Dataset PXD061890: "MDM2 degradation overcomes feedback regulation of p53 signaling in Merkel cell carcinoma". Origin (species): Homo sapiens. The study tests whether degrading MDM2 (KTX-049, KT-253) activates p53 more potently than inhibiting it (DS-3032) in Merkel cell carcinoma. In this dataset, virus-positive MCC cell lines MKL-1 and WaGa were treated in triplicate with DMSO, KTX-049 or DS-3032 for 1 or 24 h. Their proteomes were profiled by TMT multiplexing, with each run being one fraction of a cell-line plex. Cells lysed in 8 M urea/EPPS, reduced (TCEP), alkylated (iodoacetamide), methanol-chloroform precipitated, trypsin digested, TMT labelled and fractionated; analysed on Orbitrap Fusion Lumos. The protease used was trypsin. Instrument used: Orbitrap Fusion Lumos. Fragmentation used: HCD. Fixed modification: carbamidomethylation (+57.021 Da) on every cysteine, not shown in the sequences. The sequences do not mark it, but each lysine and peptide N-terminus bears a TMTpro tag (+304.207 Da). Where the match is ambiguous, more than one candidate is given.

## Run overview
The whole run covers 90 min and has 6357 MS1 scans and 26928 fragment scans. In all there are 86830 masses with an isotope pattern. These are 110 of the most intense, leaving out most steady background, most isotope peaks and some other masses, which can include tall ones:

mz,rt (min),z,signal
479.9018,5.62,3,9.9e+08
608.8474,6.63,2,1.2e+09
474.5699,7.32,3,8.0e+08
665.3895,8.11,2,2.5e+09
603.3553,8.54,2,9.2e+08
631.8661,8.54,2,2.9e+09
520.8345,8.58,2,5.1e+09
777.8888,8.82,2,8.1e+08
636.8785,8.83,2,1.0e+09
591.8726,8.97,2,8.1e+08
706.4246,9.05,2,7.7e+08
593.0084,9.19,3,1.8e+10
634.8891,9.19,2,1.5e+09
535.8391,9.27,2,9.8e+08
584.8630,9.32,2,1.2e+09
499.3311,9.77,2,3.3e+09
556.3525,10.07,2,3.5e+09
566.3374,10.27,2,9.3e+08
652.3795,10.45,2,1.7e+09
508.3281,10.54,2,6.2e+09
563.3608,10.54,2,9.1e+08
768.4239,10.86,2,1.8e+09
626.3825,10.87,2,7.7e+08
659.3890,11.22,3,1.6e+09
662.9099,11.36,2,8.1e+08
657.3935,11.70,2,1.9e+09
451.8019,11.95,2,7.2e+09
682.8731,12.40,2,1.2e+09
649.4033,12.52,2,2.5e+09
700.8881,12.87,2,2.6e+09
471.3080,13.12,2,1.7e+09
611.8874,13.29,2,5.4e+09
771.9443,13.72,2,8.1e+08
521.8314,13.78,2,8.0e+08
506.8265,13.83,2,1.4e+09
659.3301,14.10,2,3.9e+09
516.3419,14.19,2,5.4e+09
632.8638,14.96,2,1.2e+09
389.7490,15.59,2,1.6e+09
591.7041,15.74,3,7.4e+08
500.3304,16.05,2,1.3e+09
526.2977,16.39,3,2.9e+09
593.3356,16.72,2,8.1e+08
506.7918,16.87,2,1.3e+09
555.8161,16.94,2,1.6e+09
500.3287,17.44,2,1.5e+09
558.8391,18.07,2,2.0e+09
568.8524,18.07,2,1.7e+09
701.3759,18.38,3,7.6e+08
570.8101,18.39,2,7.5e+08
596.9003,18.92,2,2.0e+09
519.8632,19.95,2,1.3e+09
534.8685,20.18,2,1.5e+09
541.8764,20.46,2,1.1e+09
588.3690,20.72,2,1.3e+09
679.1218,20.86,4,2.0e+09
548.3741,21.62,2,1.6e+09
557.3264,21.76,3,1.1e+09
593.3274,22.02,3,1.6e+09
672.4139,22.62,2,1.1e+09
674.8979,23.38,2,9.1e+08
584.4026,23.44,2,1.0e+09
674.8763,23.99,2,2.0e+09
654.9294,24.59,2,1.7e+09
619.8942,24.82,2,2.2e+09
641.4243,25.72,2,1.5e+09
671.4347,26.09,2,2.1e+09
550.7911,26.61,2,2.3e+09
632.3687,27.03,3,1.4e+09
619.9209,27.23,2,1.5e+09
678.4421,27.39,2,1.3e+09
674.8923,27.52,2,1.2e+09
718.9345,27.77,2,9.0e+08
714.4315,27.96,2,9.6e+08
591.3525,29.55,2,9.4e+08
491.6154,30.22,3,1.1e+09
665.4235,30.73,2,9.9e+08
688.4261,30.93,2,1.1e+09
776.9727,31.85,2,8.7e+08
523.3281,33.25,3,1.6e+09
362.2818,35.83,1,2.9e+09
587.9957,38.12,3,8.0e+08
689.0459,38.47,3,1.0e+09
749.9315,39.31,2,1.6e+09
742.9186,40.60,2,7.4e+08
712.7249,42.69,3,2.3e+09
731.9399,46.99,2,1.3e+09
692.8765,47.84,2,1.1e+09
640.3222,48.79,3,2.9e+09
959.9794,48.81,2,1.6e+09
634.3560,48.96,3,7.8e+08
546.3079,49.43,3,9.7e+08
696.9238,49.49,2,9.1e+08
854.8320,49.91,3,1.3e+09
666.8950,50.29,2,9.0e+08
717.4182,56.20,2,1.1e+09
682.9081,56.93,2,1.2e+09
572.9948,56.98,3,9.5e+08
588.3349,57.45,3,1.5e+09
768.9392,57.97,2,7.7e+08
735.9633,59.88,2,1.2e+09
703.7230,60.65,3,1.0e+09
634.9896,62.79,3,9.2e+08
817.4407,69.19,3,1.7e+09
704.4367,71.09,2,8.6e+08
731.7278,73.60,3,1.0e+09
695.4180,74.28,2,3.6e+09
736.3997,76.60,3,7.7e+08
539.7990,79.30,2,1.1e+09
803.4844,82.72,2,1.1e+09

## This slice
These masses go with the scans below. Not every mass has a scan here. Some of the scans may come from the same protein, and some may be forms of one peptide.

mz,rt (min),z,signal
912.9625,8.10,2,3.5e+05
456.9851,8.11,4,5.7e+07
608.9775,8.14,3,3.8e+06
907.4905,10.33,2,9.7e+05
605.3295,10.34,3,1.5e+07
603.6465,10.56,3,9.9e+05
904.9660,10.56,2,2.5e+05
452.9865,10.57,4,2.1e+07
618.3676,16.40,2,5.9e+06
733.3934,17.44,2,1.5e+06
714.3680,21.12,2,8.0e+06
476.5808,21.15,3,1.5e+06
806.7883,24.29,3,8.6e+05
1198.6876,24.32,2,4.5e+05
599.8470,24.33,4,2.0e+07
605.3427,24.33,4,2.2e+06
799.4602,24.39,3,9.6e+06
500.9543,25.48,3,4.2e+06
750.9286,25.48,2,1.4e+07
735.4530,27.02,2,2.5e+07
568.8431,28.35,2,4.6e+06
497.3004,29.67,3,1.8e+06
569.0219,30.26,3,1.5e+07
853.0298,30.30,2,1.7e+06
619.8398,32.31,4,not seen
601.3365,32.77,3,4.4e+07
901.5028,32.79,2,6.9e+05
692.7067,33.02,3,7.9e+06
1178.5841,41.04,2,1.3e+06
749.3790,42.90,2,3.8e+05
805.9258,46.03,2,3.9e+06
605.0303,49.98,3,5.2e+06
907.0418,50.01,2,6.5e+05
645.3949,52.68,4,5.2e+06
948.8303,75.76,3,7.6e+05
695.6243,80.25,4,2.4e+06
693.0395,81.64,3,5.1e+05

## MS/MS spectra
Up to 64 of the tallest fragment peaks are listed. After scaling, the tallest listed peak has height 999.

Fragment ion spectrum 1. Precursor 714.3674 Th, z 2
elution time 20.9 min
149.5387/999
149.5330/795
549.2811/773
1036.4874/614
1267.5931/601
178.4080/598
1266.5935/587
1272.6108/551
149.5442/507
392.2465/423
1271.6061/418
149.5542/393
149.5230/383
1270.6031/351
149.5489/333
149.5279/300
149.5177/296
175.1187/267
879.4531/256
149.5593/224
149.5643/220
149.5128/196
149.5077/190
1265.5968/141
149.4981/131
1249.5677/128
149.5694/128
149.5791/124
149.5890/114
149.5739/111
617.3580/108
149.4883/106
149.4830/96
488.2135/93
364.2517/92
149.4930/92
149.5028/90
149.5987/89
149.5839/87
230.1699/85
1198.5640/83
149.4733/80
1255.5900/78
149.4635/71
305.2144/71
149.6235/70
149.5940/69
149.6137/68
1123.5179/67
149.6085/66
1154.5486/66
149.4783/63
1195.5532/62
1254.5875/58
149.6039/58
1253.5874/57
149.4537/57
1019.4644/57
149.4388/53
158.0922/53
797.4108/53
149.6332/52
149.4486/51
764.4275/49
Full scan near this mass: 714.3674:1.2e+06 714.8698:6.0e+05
Identified fragments:
y1 +R	175.1187
y5	549.2811
y10	1036.4874
b1 +S	392.2465
b4 +PGA	617.3580
b5 +F	764.4275
b6 +D	879.4531
b9 +MSG	1154.5486
y1-NH3	158.0922
y10-NH3	1019.4644
a1	364.2517
internal PGAFD	488.2135
intact tag	305.2144
Assignment: SPGAFDMSGVR (high, 99%)
From: Epsin-1 (EPN1, Q9Y6I3)

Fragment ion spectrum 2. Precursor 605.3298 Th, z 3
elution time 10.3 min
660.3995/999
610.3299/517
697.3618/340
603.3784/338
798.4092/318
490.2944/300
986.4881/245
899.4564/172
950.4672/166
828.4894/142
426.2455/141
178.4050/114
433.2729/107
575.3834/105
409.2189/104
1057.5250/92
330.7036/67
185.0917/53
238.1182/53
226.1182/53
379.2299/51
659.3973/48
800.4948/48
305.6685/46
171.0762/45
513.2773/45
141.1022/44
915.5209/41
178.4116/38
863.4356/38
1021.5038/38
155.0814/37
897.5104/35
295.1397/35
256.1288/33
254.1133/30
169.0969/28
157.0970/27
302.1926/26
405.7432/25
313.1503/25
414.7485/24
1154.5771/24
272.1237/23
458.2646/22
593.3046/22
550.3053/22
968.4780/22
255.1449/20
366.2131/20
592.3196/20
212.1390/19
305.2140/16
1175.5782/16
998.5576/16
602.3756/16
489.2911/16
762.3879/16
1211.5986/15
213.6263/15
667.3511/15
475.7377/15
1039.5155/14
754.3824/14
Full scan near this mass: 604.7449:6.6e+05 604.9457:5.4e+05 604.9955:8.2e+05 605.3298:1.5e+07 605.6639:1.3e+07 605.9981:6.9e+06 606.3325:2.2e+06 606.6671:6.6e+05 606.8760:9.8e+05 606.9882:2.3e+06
Identified fragments:
y4	426.2455
y4++	213.6263
y5 +S	513.2773
y6 +P	610.3299
y6++	305.6685
y7 +S	697.3618
y8 +T	798.4092
y9 +T	899.4564
y10 +S	986.4881
y11 +A	1057.5250
y12 +P	1154.5771
y13 +G	1211.5986
b1 +Q	433.2729
b2 +G	490.2944
b3 +L	603.3784
b4 +G	660.3995
b6 +PA	828.4894
b7 +S	915.5209
y2-NH3	255.1449
y4-NH3	409.2189
y6-H2O	592.3196
y6-NH3	593.3046
y10-H2O	968.4780
y11-H2O	1039.5155
b7-H2O	897.5104
b8-H2O	998.5576
a3	575.3834
a6	800.4948
internal PA-CO	141.1022
internal GP	155.0814
internal SP-CO	157.0970
internal PA	169.0969
internal SP	185.0917
internal GPA	226.1182
internal PAS-H2O	238.1182
internal SPS-H2O	254.1133
internal PAS	256.1288
internal SPS	272.1237
internal GPAS	313.1503
intact tag	305.2140
Assignment: QGLGPASTTSPSPGPR (high, 99%)
From: Rho GTPase-activating protein 4 (ARHGAP4, P98171)

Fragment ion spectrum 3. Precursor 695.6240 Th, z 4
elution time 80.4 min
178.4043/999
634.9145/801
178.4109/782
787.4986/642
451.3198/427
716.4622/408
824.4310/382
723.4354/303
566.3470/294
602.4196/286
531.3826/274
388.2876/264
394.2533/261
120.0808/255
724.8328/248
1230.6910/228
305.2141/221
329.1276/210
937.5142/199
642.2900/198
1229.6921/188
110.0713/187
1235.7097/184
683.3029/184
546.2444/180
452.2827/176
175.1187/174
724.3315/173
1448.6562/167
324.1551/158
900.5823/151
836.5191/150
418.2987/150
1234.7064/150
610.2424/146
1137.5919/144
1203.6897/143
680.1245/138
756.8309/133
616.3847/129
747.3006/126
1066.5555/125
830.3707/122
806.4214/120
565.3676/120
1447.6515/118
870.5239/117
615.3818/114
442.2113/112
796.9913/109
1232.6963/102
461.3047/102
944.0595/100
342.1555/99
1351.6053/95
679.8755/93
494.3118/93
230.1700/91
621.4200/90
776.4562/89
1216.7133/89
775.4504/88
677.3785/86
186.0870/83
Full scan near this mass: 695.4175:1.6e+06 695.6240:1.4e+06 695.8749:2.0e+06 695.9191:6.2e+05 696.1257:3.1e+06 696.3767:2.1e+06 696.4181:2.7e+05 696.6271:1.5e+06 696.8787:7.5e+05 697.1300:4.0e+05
Identified fragments:
y1 +R	175.1187
y5	610.2424
y6 +H	747.3006
b1 +F	452.2827
b2 +L	565.3676
b4 +TG	723.4354
b5 +I	836.5191
b6++ +K	634.9145
y5-CH4SO	546.2444
y6-CH4SO	683.3029
y7-CH4SO	830.3707
y12-CH4SO	1447.6515
internal PPE	324.1551
internal FFF	442.2113
immonium H	110.0713
immonium F	120.0808
intact tag	305.2141
y12-CH4SO isotope	1448.6562
Assignment: FLTGIKPPEFFFHCM[+15.9949]AGR (fairly high, 90%)
From: DNA-directed RNA polymerase I subunit RPA1 (POLR1A, O95602)

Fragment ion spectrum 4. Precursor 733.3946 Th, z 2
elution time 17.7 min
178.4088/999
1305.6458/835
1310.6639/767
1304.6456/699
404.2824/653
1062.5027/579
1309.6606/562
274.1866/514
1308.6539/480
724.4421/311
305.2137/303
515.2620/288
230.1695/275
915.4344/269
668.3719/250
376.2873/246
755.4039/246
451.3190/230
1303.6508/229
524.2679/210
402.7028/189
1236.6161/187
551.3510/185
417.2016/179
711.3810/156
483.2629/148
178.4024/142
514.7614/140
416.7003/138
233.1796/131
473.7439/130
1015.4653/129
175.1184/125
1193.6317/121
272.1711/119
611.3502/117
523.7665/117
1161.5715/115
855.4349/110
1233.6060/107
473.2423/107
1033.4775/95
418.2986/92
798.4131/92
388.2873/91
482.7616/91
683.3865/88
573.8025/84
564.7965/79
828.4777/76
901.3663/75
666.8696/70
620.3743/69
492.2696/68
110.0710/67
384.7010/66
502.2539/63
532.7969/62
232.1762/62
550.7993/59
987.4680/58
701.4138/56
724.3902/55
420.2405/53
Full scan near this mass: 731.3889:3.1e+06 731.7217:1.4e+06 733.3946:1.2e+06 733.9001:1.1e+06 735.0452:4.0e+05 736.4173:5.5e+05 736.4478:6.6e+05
Identified fragments:
y1 +K	451.3190
y2 +C	611.3502
y3 +G	668.3719
y4 +S	755.4039
y5 +C	915.4344
y6 +F	1062.5027
b1 +V	404.2824
b2 +F	551.3510
b3 +C	711.3810
b4 +S	798.4131
b5 +G	855.4349
b6 +C	1015.4653
a1	376.2873
a3	683.3865
a6	987.4680
p-H2O++	724.3902
intact tag	305.2137
Assignment: VFCSGCK (high, 99%)
From: Zinc finger MYM-type protein 6 (ZMYM6, O95789)

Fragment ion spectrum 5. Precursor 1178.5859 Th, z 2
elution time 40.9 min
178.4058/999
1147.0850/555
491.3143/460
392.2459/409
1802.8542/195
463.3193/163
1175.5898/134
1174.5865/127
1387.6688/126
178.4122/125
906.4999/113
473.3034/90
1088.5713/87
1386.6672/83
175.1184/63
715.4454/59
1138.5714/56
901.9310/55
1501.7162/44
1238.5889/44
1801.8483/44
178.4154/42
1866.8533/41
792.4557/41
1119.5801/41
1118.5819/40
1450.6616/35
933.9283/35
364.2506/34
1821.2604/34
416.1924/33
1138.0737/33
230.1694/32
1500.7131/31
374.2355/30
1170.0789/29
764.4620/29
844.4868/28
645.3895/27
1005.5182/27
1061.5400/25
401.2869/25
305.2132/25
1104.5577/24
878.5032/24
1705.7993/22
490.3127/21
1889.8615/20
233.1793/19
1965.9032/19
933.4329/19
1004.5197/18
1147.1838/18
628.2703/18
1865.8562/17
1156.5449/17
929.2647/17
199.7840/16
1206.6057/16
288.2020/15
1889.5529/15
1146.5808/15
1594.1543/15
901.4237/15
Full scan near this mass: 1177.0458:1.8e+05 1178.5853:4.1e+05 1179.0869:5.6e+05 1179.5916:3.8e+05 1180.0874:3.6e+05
Identified fragments:
y1 +R	175.1184
y2 +I	288.2020
y3 +I	401.2869
y6 +SQV	715.4454
y7 +E	844.4868
y8 +C	1004.5197
y10 +SM[+15.9949]	1238.5889
y12 +PD	1450.6616
y16	1865.8562
y16++	933.4329
b1 +S	392.2459
b2 +V	491.3143
b4 +PG	645.3895
b5 +F	792.4557
b6 +N	906.4999
b8 +PD	1118.5819
y10-CH4SO	1174.5865
y12-CH4SO	1386.6672
y13-CH4SO	1500.7131
y16-CH4SO	1801.8483
y16-CH4SO++	901.4237
b2-H2O	473.3034
a1	364.2506
a2	463.3193
a5	764.4620
a6	878.5032
p-CH4SO++	1146.5808
p-NH3++	1170.0789
internal PGFN	416.1924
internal PGFNPD	628.2703
intact tag	305.2132
y16++ isotope	933.9283
b8 isotope	1119.5801
y10-CH4SO isotope	1175.5898
y12-CH4SO isotope	1387.6688
y13-CH4SO isotope	1501.7162
Assignment: SVPGFNPDSM[+15.9949]CESQVIIR (high, 99%)
From: DNA-directed RNA polymerase I subunit RPA1 (POLR1A, O95602)

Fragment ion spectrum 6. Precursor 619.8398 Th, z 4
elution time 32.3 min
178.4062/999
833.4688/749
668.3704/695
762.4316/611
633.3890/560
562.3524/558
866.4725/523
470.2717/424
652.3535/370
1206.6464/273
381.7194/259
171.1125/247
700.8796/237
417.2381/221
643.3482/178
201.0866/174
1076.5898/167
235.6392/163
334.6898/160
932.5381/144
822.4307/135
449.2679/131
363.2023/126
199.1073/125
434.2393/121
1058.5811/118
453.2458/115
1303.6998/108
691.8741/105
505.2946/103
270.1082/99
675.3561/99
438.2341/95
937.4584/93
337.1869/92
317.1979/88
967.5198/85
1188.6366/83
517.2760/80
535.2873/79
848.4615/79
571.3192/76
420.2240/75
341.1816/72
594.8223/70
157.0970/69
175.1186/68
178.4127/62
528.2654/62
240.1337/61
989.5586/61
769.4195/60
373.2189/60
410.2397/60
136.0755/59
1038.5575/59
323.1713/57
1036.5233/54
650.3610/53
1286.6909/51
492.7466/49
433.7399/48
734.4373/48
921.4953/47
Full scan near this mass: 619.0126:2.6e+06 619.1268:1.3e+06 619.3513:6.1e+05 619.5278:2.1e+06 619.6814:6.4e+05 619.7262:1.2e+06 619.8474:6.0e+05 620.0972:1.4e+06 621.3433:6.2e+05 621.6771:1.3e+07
Identified fragments:
y1 +R	175.1186
y3 +PT	373.2189
y4 +P	470.2717
y4++	235.6392
y5 +T	571.3192
y6 +P	668.3704
y6++	334.6898
y7 +T	769.4195
y8 +P	866.4725
y8++	433.7399
y9 +T	967.5198
y10 +A	1038.5575
y12 +PA	1206.6464
y13 +P	1303.6998
y13++	652.3535
y14++ +P	700.8796
b2 +GS	449.2679
b3 +L	562.3524
b4 +A	633.3890
b5 +E	762.4316
b6 +A	833.4688
b7 +V	932.5381
b8 +G	989.5586
b9 +S	1076.5898
y4-NH3	453.2458
y6-H2O	650.3610
y8-H2O	848.4615
y12-H2O	1188.6366
y12-H2O++	594.8223
y13-H2O++	643.3482
y14-H2O++	691.8741
b9-H2O	1058.5811
a5	734.4373
internal VG	157.0970
internal AV	171.1125
internal TP	199.1073
internal AE	201.0866
internal PAA	240.1337
internal PPAA	337.1869
internal VGSP	341.1816
internal PPPA	363.2023
internal PPPAA	434.2393
internal PPAAT	438.2341
internal PPPAAT	535.2873
Assignment: GSLAEAVGSPPPAATPTPTPPTR (high, 99%)
From: Epsin-1 (EPN1, Q9Y6I3)

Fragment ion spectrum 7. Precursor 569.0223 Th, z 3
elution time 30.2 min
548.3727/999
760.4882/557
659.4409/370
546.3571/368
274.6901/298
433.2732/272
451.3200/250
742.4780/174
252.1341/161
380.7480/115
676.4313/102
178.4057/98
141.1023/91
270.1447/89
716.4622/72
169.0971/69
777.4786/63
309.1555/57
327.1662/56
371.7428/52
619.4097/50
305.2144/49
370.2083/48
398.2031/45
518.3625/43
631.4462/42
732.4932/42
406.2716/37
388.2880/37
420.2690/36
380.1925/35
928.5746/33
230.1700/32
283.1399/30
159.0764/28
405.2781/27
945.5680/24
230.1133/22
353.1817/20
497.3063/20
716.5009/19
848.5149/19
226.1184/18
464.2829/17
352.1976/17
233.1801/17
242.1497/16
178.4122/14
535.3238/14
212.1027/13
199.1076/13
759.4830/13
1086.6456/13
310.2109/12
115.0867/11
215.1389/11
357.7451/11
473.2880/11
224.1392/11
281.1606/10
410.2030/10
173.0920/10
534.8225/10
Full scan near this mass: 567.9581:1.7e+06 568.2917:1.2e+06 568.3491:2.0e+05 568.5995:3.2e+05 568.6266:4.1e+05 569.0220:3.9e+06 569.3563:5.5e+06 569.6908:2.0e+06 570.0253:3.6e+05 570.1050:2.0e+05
Identified fragments:
y1 +K	451.3200
y2 +P	548.3727
y2++	274.6901
y3 +A	619.4097
y3++	310.2109
y4 +G	676.4313
y5 +T	777.4786
y6 +A	848.5149
y7 +P	945.5680
y7++	473.2880
b1 +Q	433.2732
b2 +L	546.3571
b3 +L	659.4409
b4 +T	760.4882
b6 +PA	928.5746
b8 +TG	1086.6456
y7-H2O++	464.2829
b4-H2O	742.4780
a1	405.2781
a2	518.3625
a3	631.4462
a4	732.4932
internal PA-CO	141.1023
internal TG	159.0764
internal PA	169.0971
internal AT	173.0920
internal TP	199.1076
internal ATG-H2O	212.1027
internal LT	215.1389
internal GAP	226.1184
internal ATG	230.1133
internal TPA-H2O	252.1341
internal TPA	270.1447
internal PATG	327.1662
internal PATGA	398.2031
intact tag	305.2144
Assignment: QLLTPATGAPK (high, 99%)
From: DNA-directed RNA polymerase I subunit RPA1 (POLR1A, O95602)

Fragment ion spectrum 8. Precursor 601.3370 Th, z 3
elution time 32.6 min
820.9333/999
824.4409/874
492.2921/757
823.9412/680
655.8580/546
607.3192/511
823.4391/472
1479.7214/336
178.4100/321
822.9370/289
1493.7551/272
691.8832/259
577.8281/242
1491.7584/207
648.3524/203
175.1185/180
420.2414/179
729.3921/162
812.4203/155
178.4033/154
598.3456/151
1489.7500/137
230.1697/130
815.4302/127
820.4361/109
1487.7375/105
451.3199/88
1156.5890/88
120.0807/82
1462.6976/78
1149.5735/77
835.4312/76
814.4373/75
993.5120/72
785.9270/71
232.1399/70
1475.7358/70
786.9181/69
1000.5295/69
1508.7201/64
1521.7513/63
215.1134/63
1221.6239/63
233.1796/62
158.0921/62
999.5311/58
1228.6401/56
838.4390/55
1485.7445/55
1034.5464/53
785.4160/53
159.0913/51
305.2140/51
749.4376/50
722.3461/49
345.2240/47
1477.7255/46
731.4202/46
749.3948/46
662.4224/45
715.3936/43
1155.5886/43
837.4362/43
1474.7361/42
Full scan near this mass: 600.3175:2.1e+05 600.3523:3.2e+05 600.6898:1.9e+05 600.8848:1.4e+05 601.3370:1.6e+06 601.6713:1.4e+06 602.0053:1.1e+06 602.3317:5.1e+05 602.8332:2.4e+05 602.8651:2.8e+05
Identified fragments:
y1 +R	175.1185
y2 +G	232.1399
y3 +L	345.2240
y4 +F	492.2921
y5 +D	607.3192
y6 +D	722.3461
y7++ +K	577.8281
y9++ +LD	691.8832
b1 +D	420.2414
b3 +LD	648.3524
b5++ +KD	598.3456
b6++ +D	655.8580
b7++ +F	729.3921
b8++ +L	785.9270
b9++ +G	814.4373
y1-NH3	158.0921
y2-NH3	215.1134
immonium F	120.0807
intact tag	305.2140
Assignment: DLDKDDFLGR (high, 99%)
From: Extended synaptotagmin-1 (ESYT1, Q9BSJ8)

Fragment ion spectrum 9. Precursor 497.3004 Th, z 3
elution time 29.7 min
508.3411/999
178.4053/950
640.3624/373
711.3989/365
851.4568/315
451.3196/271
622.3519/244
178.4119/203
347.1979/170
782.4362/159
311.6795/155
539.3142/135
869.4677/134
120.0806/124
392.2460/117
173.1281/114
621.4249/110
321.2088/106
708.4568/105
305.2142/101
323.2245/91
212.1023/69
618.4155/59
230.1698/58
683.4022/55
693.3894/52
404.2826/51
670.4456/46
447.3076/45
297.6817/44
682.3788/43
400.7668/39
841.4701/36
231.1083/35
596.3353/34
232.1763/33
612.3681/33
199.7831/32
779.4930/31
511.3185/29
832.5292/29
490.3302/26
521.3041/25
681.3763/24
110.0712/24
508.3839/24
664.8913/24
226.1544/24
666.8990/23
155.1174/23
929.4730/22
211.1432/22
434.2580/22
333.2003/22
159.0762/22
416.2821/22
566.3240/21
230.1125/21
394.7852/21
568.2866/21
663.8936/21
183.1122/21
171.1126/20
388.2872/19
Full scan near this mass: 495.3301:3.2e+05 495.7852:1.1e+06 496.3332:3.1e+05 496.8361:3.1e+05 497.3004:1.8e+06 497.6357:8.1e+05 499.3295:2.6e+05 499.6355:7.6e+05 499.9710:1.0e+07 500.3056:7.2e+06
Identified fragments:
y1 +K	451.3196
y2 +G	508.3411
y3 +L	621.4249
y4 +S	708.4568
y5 +A	779.4930
b1 +S	392.2460
b2 +F	539.3142
b3 +T	640.3624
b4 +A	711.3989
b5 +A	782.4362
b6 +S	869.4677
y2-H2O	490.3302
b2-H2O	521.3041
b3-H2O	622.3519
b4-H2O	693.3894
b6-H2O	851.4568
a2	511.3185
a3	612.3681
a4	683.4022
a6	841.4701
internal AS	159.0762
internal LG	171.1126
internal AAS-H2O	212.1023
internal AAS	230.1125
immonium F	120.0806
intact tag	305.2142
Assignment: SFTAASLGK (high, 99%)
From: Isoform 2 of Mitochondria-eating protein (SPATA18, Q8TC71-2) (or a close relative)

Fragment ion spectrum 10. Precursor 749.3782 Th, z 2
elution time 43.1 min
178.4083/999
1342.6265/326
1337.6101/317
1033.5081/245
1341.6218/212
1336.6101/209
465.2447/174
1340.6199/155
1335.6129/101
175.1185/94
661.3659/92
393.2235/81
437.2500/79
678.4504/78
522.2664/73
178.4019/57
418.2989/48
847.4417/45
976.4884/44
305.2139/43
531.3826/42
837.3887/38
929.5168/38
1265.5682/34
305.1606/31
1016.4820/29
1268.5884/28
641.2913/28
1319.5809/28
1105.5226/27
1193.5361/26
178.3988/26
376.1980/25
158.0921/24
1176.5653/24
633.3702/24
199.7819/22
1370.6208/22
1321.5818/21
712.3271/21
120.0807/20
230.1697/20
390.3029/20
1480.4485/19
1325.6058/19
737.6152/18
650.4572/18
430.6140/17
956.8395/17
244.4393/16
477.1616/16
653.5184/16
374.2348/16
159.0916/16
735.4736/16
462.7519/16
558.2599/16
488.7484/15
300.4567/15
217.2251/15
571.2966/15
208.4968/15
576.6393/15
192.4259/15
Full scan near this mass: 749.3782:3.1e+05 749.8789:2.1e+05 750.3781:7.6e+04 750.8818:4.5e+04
Identified fragments:
y1 +R	175.1185
y3 +AF	393.2235
y4 +E	522.2664
y6 +WE	837.3887
y8 +PV	1033.5081
b1 +C	465.2447
b3 +PV	661.3659
b4 +W	847.4417
b5 +E	976.4884
b6 +E	1105.5226
b7 +A	1176.5653
y1-NH3	158.0921
y2-NH3	305.1606
y3-NH3	376.1980
y8-NH3	1016.4820
a1	437.2500
a3	633.3702
internal PVWEE	641.2913
internal PVWEEA	712.3271
immonium F	120.0807
immonium W	159.0916
intact tag	305.2139
Assignment: CPVWEEAFR (high, 99%)
From: Extended synaptotagmin-1 (ESYT1, Q9BSJ8)

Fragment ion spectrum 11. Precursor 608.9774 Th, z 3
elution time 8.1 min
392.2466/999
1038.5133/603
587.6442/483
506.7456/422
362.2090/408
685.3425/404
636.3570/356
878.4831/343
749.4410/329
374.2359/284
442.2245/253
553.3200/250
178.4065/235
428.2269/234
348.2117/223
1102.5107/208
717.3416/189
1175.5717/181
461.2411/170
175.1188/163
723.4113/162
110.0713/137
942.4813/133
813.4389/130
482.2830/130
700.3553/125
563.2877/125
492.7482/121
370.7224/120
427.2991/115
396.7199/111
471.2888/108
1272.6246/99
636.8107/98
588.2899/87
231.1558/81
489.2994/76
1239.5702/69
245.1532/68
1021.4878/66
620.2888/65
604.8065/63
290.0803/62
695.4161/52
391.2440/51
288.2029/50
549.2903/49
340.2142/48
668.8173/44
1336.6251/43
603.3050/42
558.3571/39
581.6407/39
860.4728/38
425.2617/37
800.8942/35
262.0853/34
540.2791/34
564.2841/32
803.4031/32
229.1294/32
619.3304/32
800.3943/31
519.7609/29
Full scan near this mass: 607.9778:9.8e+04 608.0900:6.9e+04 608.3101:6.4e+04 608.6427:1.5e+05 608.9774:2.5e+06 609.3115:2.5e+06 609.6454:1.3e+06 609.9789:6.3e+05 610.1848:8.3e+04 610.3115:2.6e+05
Identified fragments:
y1 +R	175.1188
y2 +L	288.2029
y3 +H	425.2617
y4 +G	482.2830
y5 +A	553.3200
y6 +M[+15.9949]	700.3553
y7 +L	813.4389
y8 +E	942.4813
y9 +C	1102.5107
y10 +H	1239.5702
y10++	620.2888
y11 +P	1336.6251
y11++	668.8173
y12++ +P	717.3416
b1 +S	392.2466
b2 +P	489.2994
b4 +PH	723.4113
b4++	362.2090
b5++ +C	442.2245
b6++ +E	506.7456
b7++ +L	563.2877
b8++ +M[+15.9949]	636.8107
y6-CH4SO	636.3570
y7-CH4SO	749.4410
y8-CH4SO	878.4831
y9-CH4SO	1038.5133
y10-CH4SO	1175.5717
y10-CH4SO++	588.2899
y11-CH4SO	1272.6246
y12-CH4SO++	685.3425
b2-H2O	471.2888
a3	558.3571
a4	695.4161
p-CH4SO+++	587.6442
p-NH3+++	603.3050
internal CE-CO	262.0853
internal CE	290.0803
immonium H	110.0713
Assignment: SPPHCELM[+15.9949]AGHLR (high, 99%)
From: Calcium homeostasis endoplasmic reticulum protein (CHERP, Q8IWX8)

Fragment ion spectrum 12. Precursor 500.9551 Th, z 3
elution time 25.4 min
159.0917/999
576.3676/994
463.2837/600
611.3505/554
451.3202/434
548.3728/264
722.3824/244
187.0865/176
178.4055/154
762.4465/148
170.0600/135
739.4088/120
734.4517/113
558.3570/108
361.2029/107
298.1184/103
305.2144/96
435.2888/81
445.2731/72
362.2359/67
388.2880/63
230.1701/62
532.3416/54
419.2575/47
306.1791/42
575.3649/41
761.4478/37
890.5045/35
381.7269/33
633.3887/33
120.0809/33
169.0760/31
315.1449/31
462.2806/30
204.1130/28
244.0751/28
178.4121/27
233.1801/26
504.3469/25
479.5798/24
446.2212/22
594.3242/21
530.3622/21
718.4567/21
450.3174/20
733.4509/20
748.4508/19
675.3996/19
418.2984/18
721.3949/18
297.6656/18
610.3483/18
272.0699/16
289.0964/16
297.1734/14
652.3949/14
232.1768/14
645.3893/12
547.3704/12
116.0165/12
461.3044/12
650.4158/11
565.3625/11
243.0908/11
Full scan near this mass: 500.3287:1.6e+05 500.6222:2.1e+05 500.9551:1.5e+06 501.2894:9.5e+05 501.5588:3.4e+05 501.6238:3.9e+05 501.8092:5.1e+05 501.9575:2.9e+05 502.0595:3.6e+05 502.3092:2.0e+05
Identified fragments:
y1 +K	451.3202
y2 +C	611.3505
y2++	306.1791
y3 +Q	739.4088
b1 +G	362.2359
b2 +T	463.2837
b3 +L	576.3676
b4 +W	762.4465
b5 +Q	890.5045
y2-NH3	594.3242
y2-NH3++	297.6656
y3-H2O	721.3949
y3-NH3	722.3824
b2-H2O	445.2731
b3-H2O	558.3570
a2	435.2888
a3	548.3728
a4	734.4517
internal QC	289.0964
internal WQ	315.1449
immonium W	159.0917
intact tag	305.2144
Assignment: GTLWQCK (high, 99%)
From: tRNA (guanine(6)-N(2))-methyltransferase THUMP3 (THUMPD3, Q9BV44)

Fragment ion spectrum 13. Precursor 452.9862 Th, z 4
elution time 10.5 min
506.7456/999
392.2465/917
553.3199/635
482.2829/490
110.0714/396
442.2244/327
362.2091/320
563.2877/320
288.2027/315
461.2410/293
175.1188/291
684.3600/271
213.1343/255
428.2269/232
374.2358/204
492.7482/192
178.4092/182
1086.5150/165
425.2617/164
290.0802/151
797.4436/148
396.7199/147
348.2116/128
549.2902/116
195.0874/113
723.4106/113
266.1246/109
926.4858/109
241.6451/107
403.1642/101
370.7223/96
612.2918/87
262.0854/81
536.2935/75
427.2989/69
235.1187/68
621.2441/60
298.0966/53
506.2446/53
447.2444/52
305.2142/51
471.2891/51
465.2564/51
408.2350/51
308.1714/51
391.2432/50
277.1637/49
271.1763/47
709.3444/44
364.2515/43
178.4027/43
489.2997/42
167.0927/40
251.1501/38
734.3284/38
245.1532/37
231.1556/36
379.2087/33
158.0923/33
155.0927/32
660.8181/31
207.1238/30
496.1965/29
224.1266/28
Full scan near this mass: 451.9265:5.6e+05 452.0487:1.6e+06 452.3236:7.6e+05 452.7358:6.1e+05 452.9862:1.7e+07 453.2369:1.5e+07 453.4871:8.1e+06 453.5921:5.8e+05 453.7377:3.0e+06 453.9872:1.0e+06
Against scan 11, the neutral mass is about 15.99 Da lighter. Shared peaks include that scan's b5++, b6++, b7++, y1, y2, y3, y4 and y5. Moved by the same mass, divided by the ion's charge: that scan's y6 to 684.3600, y7 to 797.4436, y8 to 926.4858, y9 to 1086.5150, y10++ to 612.2918.
Identified fragments:
y1 +R	175.1188
y2 +L	288.2027
y3 +H	425.2617
y3++	213.1343
y4 +G	482.2829
y4++	241.6451
y5 +A	553.3199
y5++	277.1637
y6 +M	684.3600
y7 +L	797.4436
y8 +E	926.4858
y9 +C	1086.5150
y10++ +H	612.2918
y11++ +P	660.8181
y12++ +P	709.3444
b1 +S	392.2465
b2 +P	489.2997
b4 +PH	723.4106
b4++	362.2091
b5++ +C	442.2244
b6++ +E	506.7456
b7++ +L	563.2877
y1-NH3	158.0923
y2-NH3	271.1763
y3-NH3	408.2350
y4-NH3	465.2564
y5-NH3	536.2935
b2-H2O	471.2891
a1	364.2515
internal GH-CO	167.0927
internal GH	195.0874
internal PH-CO	207.1238
internal PH	235.1187
internal HL	251.1501
internal CE-CO	262.0854
internal AGH	266.1246
internal CE	290.0802
internal HC	298.0966
internal GHL	308.1714
internal AGHL	379.2087
internal CEL	403.1642
internal PPHCE	621.2441
internal PPHCEL	734.3284
immonium H	110.0714
intact tag	305.2142
Assignment: SPPHCELMAGHLR (high, 99%)
From: Calcium homeostasis endoplasmic reticulum protein (CHERP, Q8IWX8)

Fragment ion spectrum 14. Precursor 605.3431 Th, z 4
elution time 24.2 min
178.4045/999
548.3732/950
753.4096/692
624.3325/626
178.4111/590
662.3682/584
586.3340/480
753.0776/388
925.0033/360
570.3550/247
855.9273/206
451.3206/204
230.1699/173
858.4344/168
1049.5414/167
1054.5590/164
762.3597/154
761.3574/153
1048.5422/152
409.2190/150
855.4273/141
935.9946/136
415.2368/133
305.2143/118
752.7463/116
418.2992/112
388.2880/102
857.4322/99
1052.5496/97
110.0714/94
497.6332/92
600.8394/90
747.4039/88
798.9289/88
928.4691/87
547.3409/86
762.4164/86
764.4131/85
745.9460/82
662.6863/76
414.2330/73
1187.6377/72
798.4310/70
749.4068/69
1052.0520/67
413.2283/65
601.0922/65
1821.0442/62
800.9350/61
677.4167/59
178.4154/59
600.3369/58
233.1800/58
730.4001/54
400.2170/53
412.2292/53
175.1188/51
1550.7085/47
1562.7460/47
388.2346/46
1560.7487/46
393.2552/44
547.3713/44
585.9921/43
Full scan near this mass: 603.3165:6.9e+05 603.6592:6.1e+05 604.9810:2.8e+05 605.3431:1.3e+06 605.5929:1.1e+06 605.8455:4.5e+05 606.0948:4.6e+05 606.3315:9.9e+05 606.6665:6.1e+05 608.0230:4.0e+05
Identified fragments:
y1 +K	451.3206
y2 +P	548.3732
y7++	745.9460
y7+++	497.6332
y9+++ +HE	586.3340
b1 +L	418.2992
b2 +E	547.3409
b3 +D	662.3682
b4++ +H	400.2170
b5 +E	928.4691
b7++ +YK	762.4164
b10++ +PLD[+21.9819]	935.9946
b10+++	624.3325
b7-H2O++	753.4096
p-H2O++++	600.8394
immonium H	110.0714
intact tag	305.2143
p-H2O++++ isotope	601.0922
Assignment: LEDHEYKPLDPK, carrying a sodium ion in place of a proton (+21.982 Da) at an undetermined site (fairly high, 90%)
From: Calcium homeostasis endoplasmic reticulum protein (CHERP, Q8IWX8)

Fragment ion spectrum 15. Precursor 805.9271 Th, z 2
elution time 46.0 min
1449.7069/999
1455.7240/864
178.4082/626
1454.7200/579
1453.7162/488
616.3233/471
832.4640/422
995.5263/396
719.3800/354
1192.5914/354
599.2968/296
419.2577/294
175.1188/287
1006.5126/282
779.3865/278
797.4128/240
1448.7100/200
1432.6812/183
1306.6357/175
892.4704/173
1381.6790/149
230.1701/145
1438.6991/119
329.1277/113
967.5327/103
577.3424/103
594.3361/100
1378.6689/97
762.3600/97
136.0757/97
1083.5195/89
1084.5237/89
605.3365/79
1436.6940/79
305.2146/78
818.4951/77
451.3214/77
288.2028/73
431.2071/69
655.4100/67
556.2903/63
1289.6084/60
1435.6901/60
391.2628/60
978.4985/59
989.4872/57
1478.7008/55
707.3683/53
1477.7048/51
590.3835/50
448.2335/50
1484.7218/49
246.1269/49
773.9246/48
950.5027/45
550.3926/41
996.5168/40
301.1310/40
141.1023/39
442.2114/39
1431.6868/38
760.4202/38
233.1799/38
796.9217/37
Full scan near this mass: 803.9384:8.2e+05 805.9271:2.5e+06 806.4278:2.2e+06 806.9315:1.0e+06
Identified fragments:
y1 +R	175.1188
y2 +L	288.2028
y3 +C	448.2335
y5 +PA	616.3233
y6 +Y	779.3865
y7 +L	892.4704
y8 +N	1006.5126
y9 +W	1192.5914
b1 +N	419.2577
b2 +W	605.3365
b3 +N	719.3800
b4 +L	832.4640
b5 +Y	995.5263
y3-NH3	431.2071
y5-NH3	599.2968
y6-NH3	762.3600
y8-NH3	989.4872
b5-NH3	978.4985
a1	391.2628
a2	577.3424
a5	967.5327
p-H2O++	796.9217
p-NH3++	797.4128
internal WN	301.1310
internal PAC	329.1277
internal PACL	442.2114
immonium Y	136.0757
intact tag	305.2146
Assignment: NWNLYPACLR (high, 99%)
From: tRNA (guanine(6)-N(2))-methyltransferase THUMP3 (THUMPD3, Q9BV44)

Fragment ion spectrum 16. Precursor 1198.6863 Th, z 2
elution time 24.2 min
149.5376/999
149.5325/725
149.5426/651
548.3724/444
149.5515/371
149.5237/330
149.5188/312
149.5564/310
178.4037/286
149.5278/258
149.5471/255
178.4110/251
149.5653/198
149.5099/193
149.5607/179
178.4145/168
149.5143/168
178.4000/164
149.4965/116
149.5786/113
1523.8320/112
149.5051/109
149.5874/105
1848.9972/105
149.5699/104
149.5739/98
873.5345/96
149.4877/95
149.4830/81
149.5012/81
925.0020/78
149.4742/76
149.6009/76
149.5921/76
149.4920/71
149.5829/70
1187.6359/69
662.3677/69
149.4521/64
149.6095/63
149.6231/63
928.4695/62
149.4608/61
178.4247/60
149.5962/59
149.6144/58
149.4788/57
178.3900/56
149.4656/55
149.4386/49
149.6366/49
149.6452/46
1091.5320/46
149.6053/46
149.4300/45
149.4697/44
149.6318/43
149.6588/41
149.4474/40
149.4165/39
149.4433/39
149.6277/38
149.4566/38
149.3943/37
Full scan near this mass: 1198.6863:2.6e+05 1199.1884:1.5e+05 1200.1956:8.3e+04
Compared with scan 14, the neutral mass is about 21.99 Da lighter. Shared peaks include scan 14's b3, b5 and y2. Moved by the same mass, divided by the ion's charge: that scan's b10++ to 925.0020.
Identified fragments:
y2 +PK	548.3724
y5 +PLD	873.5345
b3 +LED	662.3677
b5 +HE	928.4695
b6 +Y	1091.5320
b7 +K	1523.8320
b10 +PLD	1848.9972
b10++	925.0020
Assignment: LEDHEYKPLDPK (fairly high, 90%)
From: Calcium homeostasis endoplasmic reticulum protein (CHERP, Q8IWX8)

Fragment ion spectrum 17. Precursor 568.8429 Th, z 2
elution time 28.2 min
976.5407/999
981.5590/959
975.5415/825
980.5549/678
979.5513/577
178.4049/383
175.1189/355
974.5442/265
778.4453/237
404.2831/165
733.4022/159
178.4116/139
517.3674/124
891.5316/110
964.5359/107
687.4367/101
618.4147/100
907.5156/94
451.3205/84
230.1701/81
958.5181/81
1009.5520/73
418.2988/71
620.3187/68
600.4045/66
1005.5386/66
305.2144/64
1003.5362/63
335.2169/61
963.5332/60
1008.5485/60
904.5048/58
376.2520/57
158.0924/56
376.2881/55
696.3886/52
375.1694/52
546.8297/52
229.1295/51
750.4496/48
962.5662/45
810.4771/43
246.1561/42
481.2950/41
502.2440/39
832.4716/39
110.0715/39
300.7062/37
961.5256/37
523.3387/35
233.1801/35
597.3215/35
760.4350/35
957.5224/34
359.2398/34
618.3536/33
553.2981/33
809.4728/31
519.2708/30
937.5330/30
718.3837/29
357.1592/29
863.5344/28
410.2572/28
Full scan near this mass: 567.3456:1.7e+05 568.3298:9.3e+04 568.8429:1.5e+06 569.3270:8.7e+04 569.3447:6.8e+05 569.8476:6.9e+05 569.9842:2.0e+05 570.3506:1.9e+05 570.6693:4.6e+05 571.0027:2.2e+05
Identified fragments:
y1 +R	175.1189
y2 +A	246.1561
y3 +L	359.2398
y4 +C	519.2708
y5 +T	620.3187
y6 +L	733.4022
b1 +V	404.2831
b2 +L	517.3674
b3 +T	618.4147
b4 +C	778.4453
b5 +L	891.5316
b6 +A	962.5662
y1-NH3	158.0924
y2-NH3	229.1295
y4-NH3	502.2440
b3-H2O	600.4045
b4-H2O	760.4350
a1	376.2881
a4	750.4496
a5	863.5344
internal LTC-H2O	357.1592
internal LTC	375.1694
intact tag	305.2144
Assignment: VLTCLAR (high, 99%)
From: DNA-directed RNA polymerase I subunit RPA1 (POLR1A, O95602)

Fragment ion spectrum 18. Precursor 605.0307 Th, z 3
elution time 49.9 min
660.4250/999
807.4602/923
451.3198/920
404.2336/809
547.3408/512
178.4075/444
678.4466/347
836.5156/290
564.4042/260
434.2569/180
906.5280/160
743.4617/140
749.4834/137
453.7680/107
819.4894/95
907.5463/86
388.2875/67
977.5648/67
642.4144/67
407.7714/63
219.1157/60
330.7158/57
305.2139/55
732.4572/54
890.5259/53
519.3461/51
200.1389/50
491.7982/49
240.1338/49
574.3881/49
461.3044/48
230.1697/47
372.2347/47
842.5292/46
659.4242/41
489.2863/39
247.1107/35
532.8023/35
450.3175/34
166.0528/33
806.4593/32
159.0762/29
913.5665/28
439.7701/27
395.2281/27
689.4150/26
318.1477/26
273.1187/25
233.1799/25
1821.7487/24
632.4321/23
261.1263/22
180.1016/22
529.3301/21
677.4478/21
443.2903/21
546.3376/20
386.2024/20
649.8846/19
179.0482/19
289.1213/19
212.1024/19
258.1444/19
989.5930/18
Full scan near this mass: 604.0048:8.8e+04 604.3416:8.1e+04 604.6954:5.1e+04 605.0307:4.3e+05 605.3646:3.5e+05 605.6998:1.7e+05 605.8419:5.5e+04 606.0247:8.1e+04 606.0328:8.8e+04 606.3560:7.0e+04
Identified fragments:
y1 +K	451.3198
y2 +I	564.4042
y3 +N	678.4466
y4 +A	749.4834
y5 +S	836.5156
y6 +A	907.5463
b1 +E	434.2569
b2 +I	547.3408
b3 +L	660.4250
b4 +M[+15.9949]	807.4602
b5 +V	906.5280
b6 +A	977.5648
y4-NH3	732.4572
y5-NH3	819.4894
y6-NH3	890.5259
y7-NH3	989.5930
b2-H2O	529.3301
b3-H2O	642.4144
b4-CH4SO	743.4617
b5-CH4SO	842.5292
b6-CH4SO	913.5665
a2	519.3461
a3	632.4321
internal AS	159.0762
internal M[+15.9949]V-CO	219.1157
internal VAS-H2O	240.1338
internal M[+15.9949]V	247.1107
internal VAS	258.1444
internal LM[+15.9949]	261.1263
internal SAN	273.1187
internal M[+15.9949]VA	318.1477
internal SANI	386.2024
intact tag	305.2139
Assignment: EILM[+15.9949]VASANIK (high, 99%)
From: DNA-directed RNA polymerase I subunit RPA1 (POLR1A, O95602)

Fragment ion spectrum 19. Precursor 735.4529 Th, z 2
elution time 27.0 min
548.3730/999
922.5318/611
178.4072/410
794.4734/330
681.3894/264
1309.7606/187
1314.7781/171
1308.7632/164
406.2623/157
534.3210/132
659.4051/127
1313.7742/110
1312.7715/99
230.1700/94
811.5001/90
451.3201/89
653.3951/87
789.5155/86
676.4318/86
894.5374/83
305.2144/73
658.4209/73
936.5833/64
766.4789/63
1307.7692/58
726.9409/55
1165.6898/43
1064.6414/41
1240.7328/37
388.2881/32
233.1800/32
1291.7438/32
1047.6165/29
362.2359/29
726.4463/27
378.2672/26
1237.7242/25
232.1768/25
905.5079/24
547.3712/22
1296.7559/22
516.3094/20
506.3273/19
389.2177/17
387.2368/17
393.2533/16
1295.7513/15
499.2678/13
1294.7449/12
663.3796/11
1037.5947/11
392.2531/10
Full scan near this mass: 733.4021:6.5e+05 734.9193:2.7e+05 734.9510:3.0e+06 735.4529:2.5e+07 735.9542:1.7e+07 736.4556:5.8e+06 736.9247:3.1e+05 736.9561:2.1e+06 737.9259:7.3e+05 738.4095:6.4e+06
Identified fragments:
y1 +K	451.3201
y2 +P	548.3730
y3 +Q	676.4318
y4 +L	789.5155
y5 +F	936.5833
y6 +Q	1064.6414
b1 +T	406.2623
b2 +Q	534.3210
b3 +F	681.3894
b4 +L	794.4734
b5 +Q	922.5318
y3-H2O	658.4209
y3-NH3	659.4051
y6-NH3	1047.6165
b2-H2O	516.3094
b3-H2O	663.3796
b5-NH3	905.5079
a1	378.2672
a2	506.3273
a3	653.3951
a4	766.4789
a5	894.5374
p-H2O++	726.4463
p-NH3++	726.9409
internal QFL	389.2177
intact tag	305.2144
Assignment: TQFLQPK (high, 99%)
From: DNA-directed RNA polymerase I subunit RPA1 (POLR1A, O95602)

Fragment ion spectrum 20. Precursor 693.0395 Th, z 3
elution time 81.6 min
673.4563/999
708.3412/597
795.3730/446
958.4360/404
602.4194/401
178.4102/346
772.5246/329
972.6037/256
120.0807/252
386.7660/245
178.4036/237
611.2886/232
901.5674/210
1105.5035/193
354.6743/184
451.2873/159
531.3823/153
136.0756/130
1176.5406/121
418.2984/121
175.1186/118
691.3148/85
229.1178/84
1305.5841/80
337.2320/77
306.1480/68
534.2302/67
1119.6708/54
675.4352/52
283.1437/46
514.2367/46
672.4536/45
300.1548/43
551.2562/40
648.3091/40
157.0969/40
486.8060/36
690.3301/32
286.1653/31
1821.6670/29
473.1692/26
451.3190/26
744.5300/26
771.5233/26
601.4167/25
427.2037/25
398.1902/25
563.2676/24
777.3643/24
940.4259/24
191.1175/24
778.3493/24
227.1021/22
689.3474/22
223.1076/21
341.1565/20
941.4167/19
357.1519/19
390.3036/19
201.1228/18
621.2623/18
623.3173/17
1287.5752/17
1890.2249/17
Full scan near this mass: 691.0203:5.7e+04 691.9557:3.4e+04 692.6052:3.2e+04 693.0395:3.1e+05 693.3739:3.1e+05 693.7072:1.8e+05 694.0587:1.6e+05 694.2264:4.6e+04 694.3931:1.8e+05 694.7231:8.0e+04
Identified fragments:
y1 +R	175.1186
y3 +HD	427.2037
y4 +S	514.2367
y5 +P	611.2886
y5++	306.1480
y6 +P	708.3412
y6++	354.6743
y7 +S	795.3730
y7++	398.1902
y8 +Y	958.4360
y9 +F	1105.5035
y10 +A	1176.5406
y11 +E	1305.5841
b1 +L	418.2984
b2 +L	531.3823
b3 +A	602.4194
b4 +A	673.4563
b5 +V	772.5246
b6 +E	901.5674
b7 +A	972.6037
b8 +F	1119.6708
y6-H2O	690.3301
y6-NH3	691.3148
y7-H2O	777.3643
y7-NH3	778.3493
y8-H2O	940.4259
y8-NH3	941.4167
y11-H2O	1287.5752
a1	390.3036
a5	744.5300
internal VE-CO	201.1228
internal VE	229.1178
internal AVE	300.1548
internal PPSHD	534.2302
immonium F	120.0807
immonium Y	136.0756
Assignment: LLAAVEAFYSPPSHDR (high, 99%)
From: Calcium homeostasis endoplasmic reticulum protein (CHERP, Q8IWX8)

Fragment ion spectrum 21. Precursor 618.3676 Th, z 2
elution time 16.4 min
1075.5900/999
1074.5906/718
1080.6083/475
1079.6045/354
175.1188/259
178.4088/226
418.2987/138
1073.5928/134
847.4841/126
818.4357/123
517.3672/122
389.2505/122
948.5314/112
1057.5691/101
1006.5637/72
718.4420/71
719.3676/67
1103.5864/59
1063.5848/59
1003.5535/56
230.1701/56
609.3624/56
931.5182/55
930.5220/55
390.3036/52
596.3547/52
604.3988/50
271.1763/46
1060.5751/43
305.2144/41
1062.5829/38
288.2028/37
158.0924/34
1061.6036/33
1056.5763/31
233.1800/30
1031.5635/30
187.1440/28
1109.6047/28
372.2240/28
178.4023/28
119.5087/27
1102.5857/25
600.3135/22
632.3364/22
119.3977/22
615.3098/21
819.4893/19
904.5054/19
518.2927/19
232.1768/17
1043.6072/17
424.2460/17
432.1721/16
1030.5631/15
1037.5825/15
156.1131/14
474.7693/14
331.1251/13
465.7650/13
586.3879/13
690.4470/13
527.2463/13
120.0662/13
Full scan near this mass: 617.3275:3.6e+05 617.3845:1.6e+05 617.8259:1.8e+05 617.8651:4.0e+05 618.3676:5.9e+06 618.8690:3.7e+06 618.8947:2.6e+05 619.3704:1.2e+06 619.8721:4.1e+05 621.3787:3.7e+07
Identified fragments:
y1 +R	175.1188
y2 +L	288.2028
y3 +T	389.2505
y4 +E	518.2927
y5 +N	632.3364
y6 +S	719.3676
y7 +V	818.4357
b1 +L	418.2987
b2 +V	517.3672
b3 +S	604.3988
b4 +N	718.4420
b5 +E	847.4841
b6 +T	948.5314
y1-NH3	158.0924
y2-NH3	271.1763
y3-NH3	372.2240
y5-NH3	615.3098
b3-H2O	586.3879
b6-H2O	930.5220
b7-H2O	1043.6072
a1	390.3036
a4	690.4470
a5	819.4893
p-H2O++	609.3624
internal SNE	331.1251
internal SNET	432.1721
intact tag	305.2144
b6-H2O isotope	931.5182
Assignment: LVSNETLR (high, 99%)
From: Isoform 2 of Mitochondria-eating protein (SPATA18, Q8TC71-2) (or a close relative)

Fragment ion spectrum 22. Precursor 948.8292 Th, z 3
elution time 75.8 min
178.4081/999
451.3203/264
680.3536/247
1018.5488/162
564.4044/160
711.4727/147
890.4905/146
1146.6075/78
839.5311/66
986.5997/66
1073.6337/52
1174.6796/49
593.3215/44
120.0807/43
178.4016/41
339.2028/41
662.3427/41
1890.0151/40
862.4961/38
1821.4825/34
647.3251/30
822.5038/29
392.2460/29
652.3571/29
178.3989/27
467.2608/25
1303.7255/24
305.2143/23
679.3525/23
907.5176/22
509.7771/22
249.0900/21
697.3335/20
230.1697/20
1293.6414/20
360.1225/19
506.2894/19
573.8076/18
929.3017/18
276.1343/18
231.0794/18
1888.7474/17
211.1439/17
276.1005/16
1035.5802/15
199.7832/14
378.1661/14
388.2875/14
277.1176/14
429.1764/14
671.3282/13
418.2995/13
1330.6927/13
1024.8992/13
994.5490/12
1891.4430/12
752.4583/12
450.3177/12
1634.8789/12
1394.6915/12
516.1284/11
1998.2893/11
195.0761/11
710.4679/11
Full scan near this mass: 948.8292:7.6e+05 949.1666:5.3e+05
Identified fragments:
y1 +K	451.3203
y2 +L	564.4044
y3 +F	711.4727
y4 +Q	839.5311
y5 +F	986.5997
y6 +S	1073.6337
y7 +T	1174.6796
y8 +E	1303.7255
b1 +S	392.2460
b2 +N	506.2894
b3 +S	593.3215
b4 +S	680.3536
b6 +PL	890.4905
b7 +Q	1018.5488
b8 +Q	1146.6075
b9 +M[+15.9949]	1293.6414
b10 +T	1394.6915
y4-NH3	822.5038
y11-CH4SO	1634.8789
b4-H2O	662.3427
b10-CH4SO	1330.6927
a4	652.3571
a6	862.4961
internal PL	211.1439
internal M[+15.9949]T-H2O	231.0794
internal M[+15.9949]T	249.0900
internal QM[+15.9949]	276.1005
internal FQ	276.1343
internal FE	277.1176
internal PLQ	339.2028
internal TFE	378.1661
internal PLQQ	467.2608
immonium F	120.0807
intact tag	305.2143
Assignment: SNSSPLQQM[+15.9949]TFETSFQFLK (high, 99%)
From: DNA-directed RNA polymerase I subunit RPA1 (POLR1A, O95602)

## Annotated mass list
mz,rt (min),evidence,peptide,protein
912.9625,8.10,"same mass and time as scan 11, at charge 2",SPPHCELM[+15.9949]AGHLR,CHERP
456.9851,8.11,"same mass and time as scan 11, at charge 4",SPPHCELM[+15.9949]AGHLR,CHERP
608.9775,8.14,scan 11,SPPHCELM[+15.9949]AGHLR,CHERP
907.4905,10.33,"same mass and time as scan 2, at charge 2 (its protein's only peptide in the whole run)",QGLGPASTTSPSPGPR,ARHGAP4 (rests on one peptide)
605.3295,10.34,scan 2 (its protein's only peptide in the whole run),QGLGPASTTSPSPGPR,ARHGAP4 (rests on one peptide)
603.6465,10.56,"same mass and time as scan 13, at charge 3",SPPHCELMAGHLR,CHERP
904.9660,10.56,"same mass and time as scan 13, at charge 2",SPPHCELMAGHLR,CHERP
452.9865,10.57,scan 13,SPPHCELMAGHLR,CHERP
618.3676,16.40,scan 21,LVSNETLR,SPATA18 (or a close relative)
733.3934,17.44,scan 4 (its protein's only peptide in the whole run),VFCSGCK,ZMYM6 (rests on one peptide)
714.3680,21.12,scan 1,SPGAFDMSGVR,EPN1
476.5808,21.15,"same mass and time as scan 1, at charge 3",SPGAFDMSGVR,EPN1
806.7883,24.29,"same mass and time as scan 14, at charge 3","LEDHEYKPLDPK, carrying a sodium ion in place of a proton (+21.982 Da) at an undetermined site",CHERP
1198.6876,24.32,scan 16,LEDHEYKPLDPK,CHERP
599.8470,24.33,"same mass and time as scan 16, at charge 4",LEDHEYKPLDPK,CHERP
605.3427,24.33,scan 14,LEDHEYKPLDPK with a sodium ion in place of a proton (+21.982 Da) (unlocalised),CHERP
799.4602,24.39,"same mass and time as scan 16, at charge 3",LEDHEYKPLDPK,CHERP
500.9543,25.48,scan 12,GTLWQCK,THUMPD3
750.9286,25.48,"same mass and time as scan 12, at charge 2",GTLWQCK,THUMPD3
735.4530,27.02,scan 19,TQFLQPK,POLR1A
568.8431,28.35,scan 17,VLTCLAR,POLR1A
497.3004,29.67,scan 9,SFTAASLGK,SPATA18 (or a close relative)
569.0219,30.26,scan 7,QLLTPATGAPK,POLR1A
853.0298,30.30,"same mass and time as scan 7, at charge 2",QLLTPATGAPK,POLR1A
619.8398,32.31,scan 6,GSLAEAVGSPPPAATPTPTPPTR,EPN1
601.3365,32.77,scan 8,DLDKDDFLGR,ESYT1
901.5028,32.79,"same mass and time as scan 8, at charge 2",DLDKDDFLGR,ESYT1
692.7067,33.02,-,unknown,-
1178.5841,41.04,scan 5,SVPGFNPDSM[+15.9949]CESQVIIR,POLR1A
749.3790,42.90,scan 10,CPVWEEAFR,ESYT1
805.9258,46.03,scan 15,NWNLYPACLR,THUMPD3
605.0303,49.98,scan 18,EILM[+15.9949]VASANIK,POLR1A
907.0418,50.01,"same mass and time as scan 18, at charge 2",EILM[+15.9949]VASANIK,POLR1A
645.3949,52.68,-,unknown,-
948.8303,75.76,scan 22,SNSSPLQQM[+15.9949]TFETSFQFLK,POLR1A
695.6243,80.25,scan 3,FLTGIKPPEFFFHCM[+15.9949]AGR,POLR1A
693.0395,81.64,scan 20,LLAAVEAFYSPPSHDR,CHERP

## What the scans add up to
- Scans 1 and 6: 2 peptides of Epsin-1 (EPN1, Q9Y6I3). These scans cover residues 435-468 of its 576 residues.
- Scans 3, 5, 7, 17, 18, 19 and 22: 7 peptides of DNA-directed RNA polymerase I subunit RPA1 (POLR1A, O95602). These scans cover residues 521-531, 723-740, 777-783, 955-972, 1029-1035, 1250-1260 and 1664-1682 of its 1720 residues.
- Scans 8 and 10: 2 peptides of Extended synaptotagmin-1 (ESYT1, Q9BSJ8). These scans cover residues 522-530 and 724-733 of its 1104 residues.
- Scans 9 and 21: 2 peptides of Isoform 2 of Mitochondria-eating protein (SPATA18, Q8TC71-2). These scans cover residues 8-15 and 85-93 of its 506 residues. Each could also come from a close relative.
- Scans 11, 13, 14, 16 and 20: 3 peptides of Calcium homeostasis endoplasmic reticulum protein (CHERP, Q8IWX8). These scans cover residues 186-198, 661-672 and 686-701 of its 916 residues.
- Scans 12 and 15: 2 peptides of tRNA (guanine(6)-N(2))-methyltransferase THUMP3 (THUMPD3, Q9BV44). These scans cover residues 419-428 and 500-506 of its 507 residues.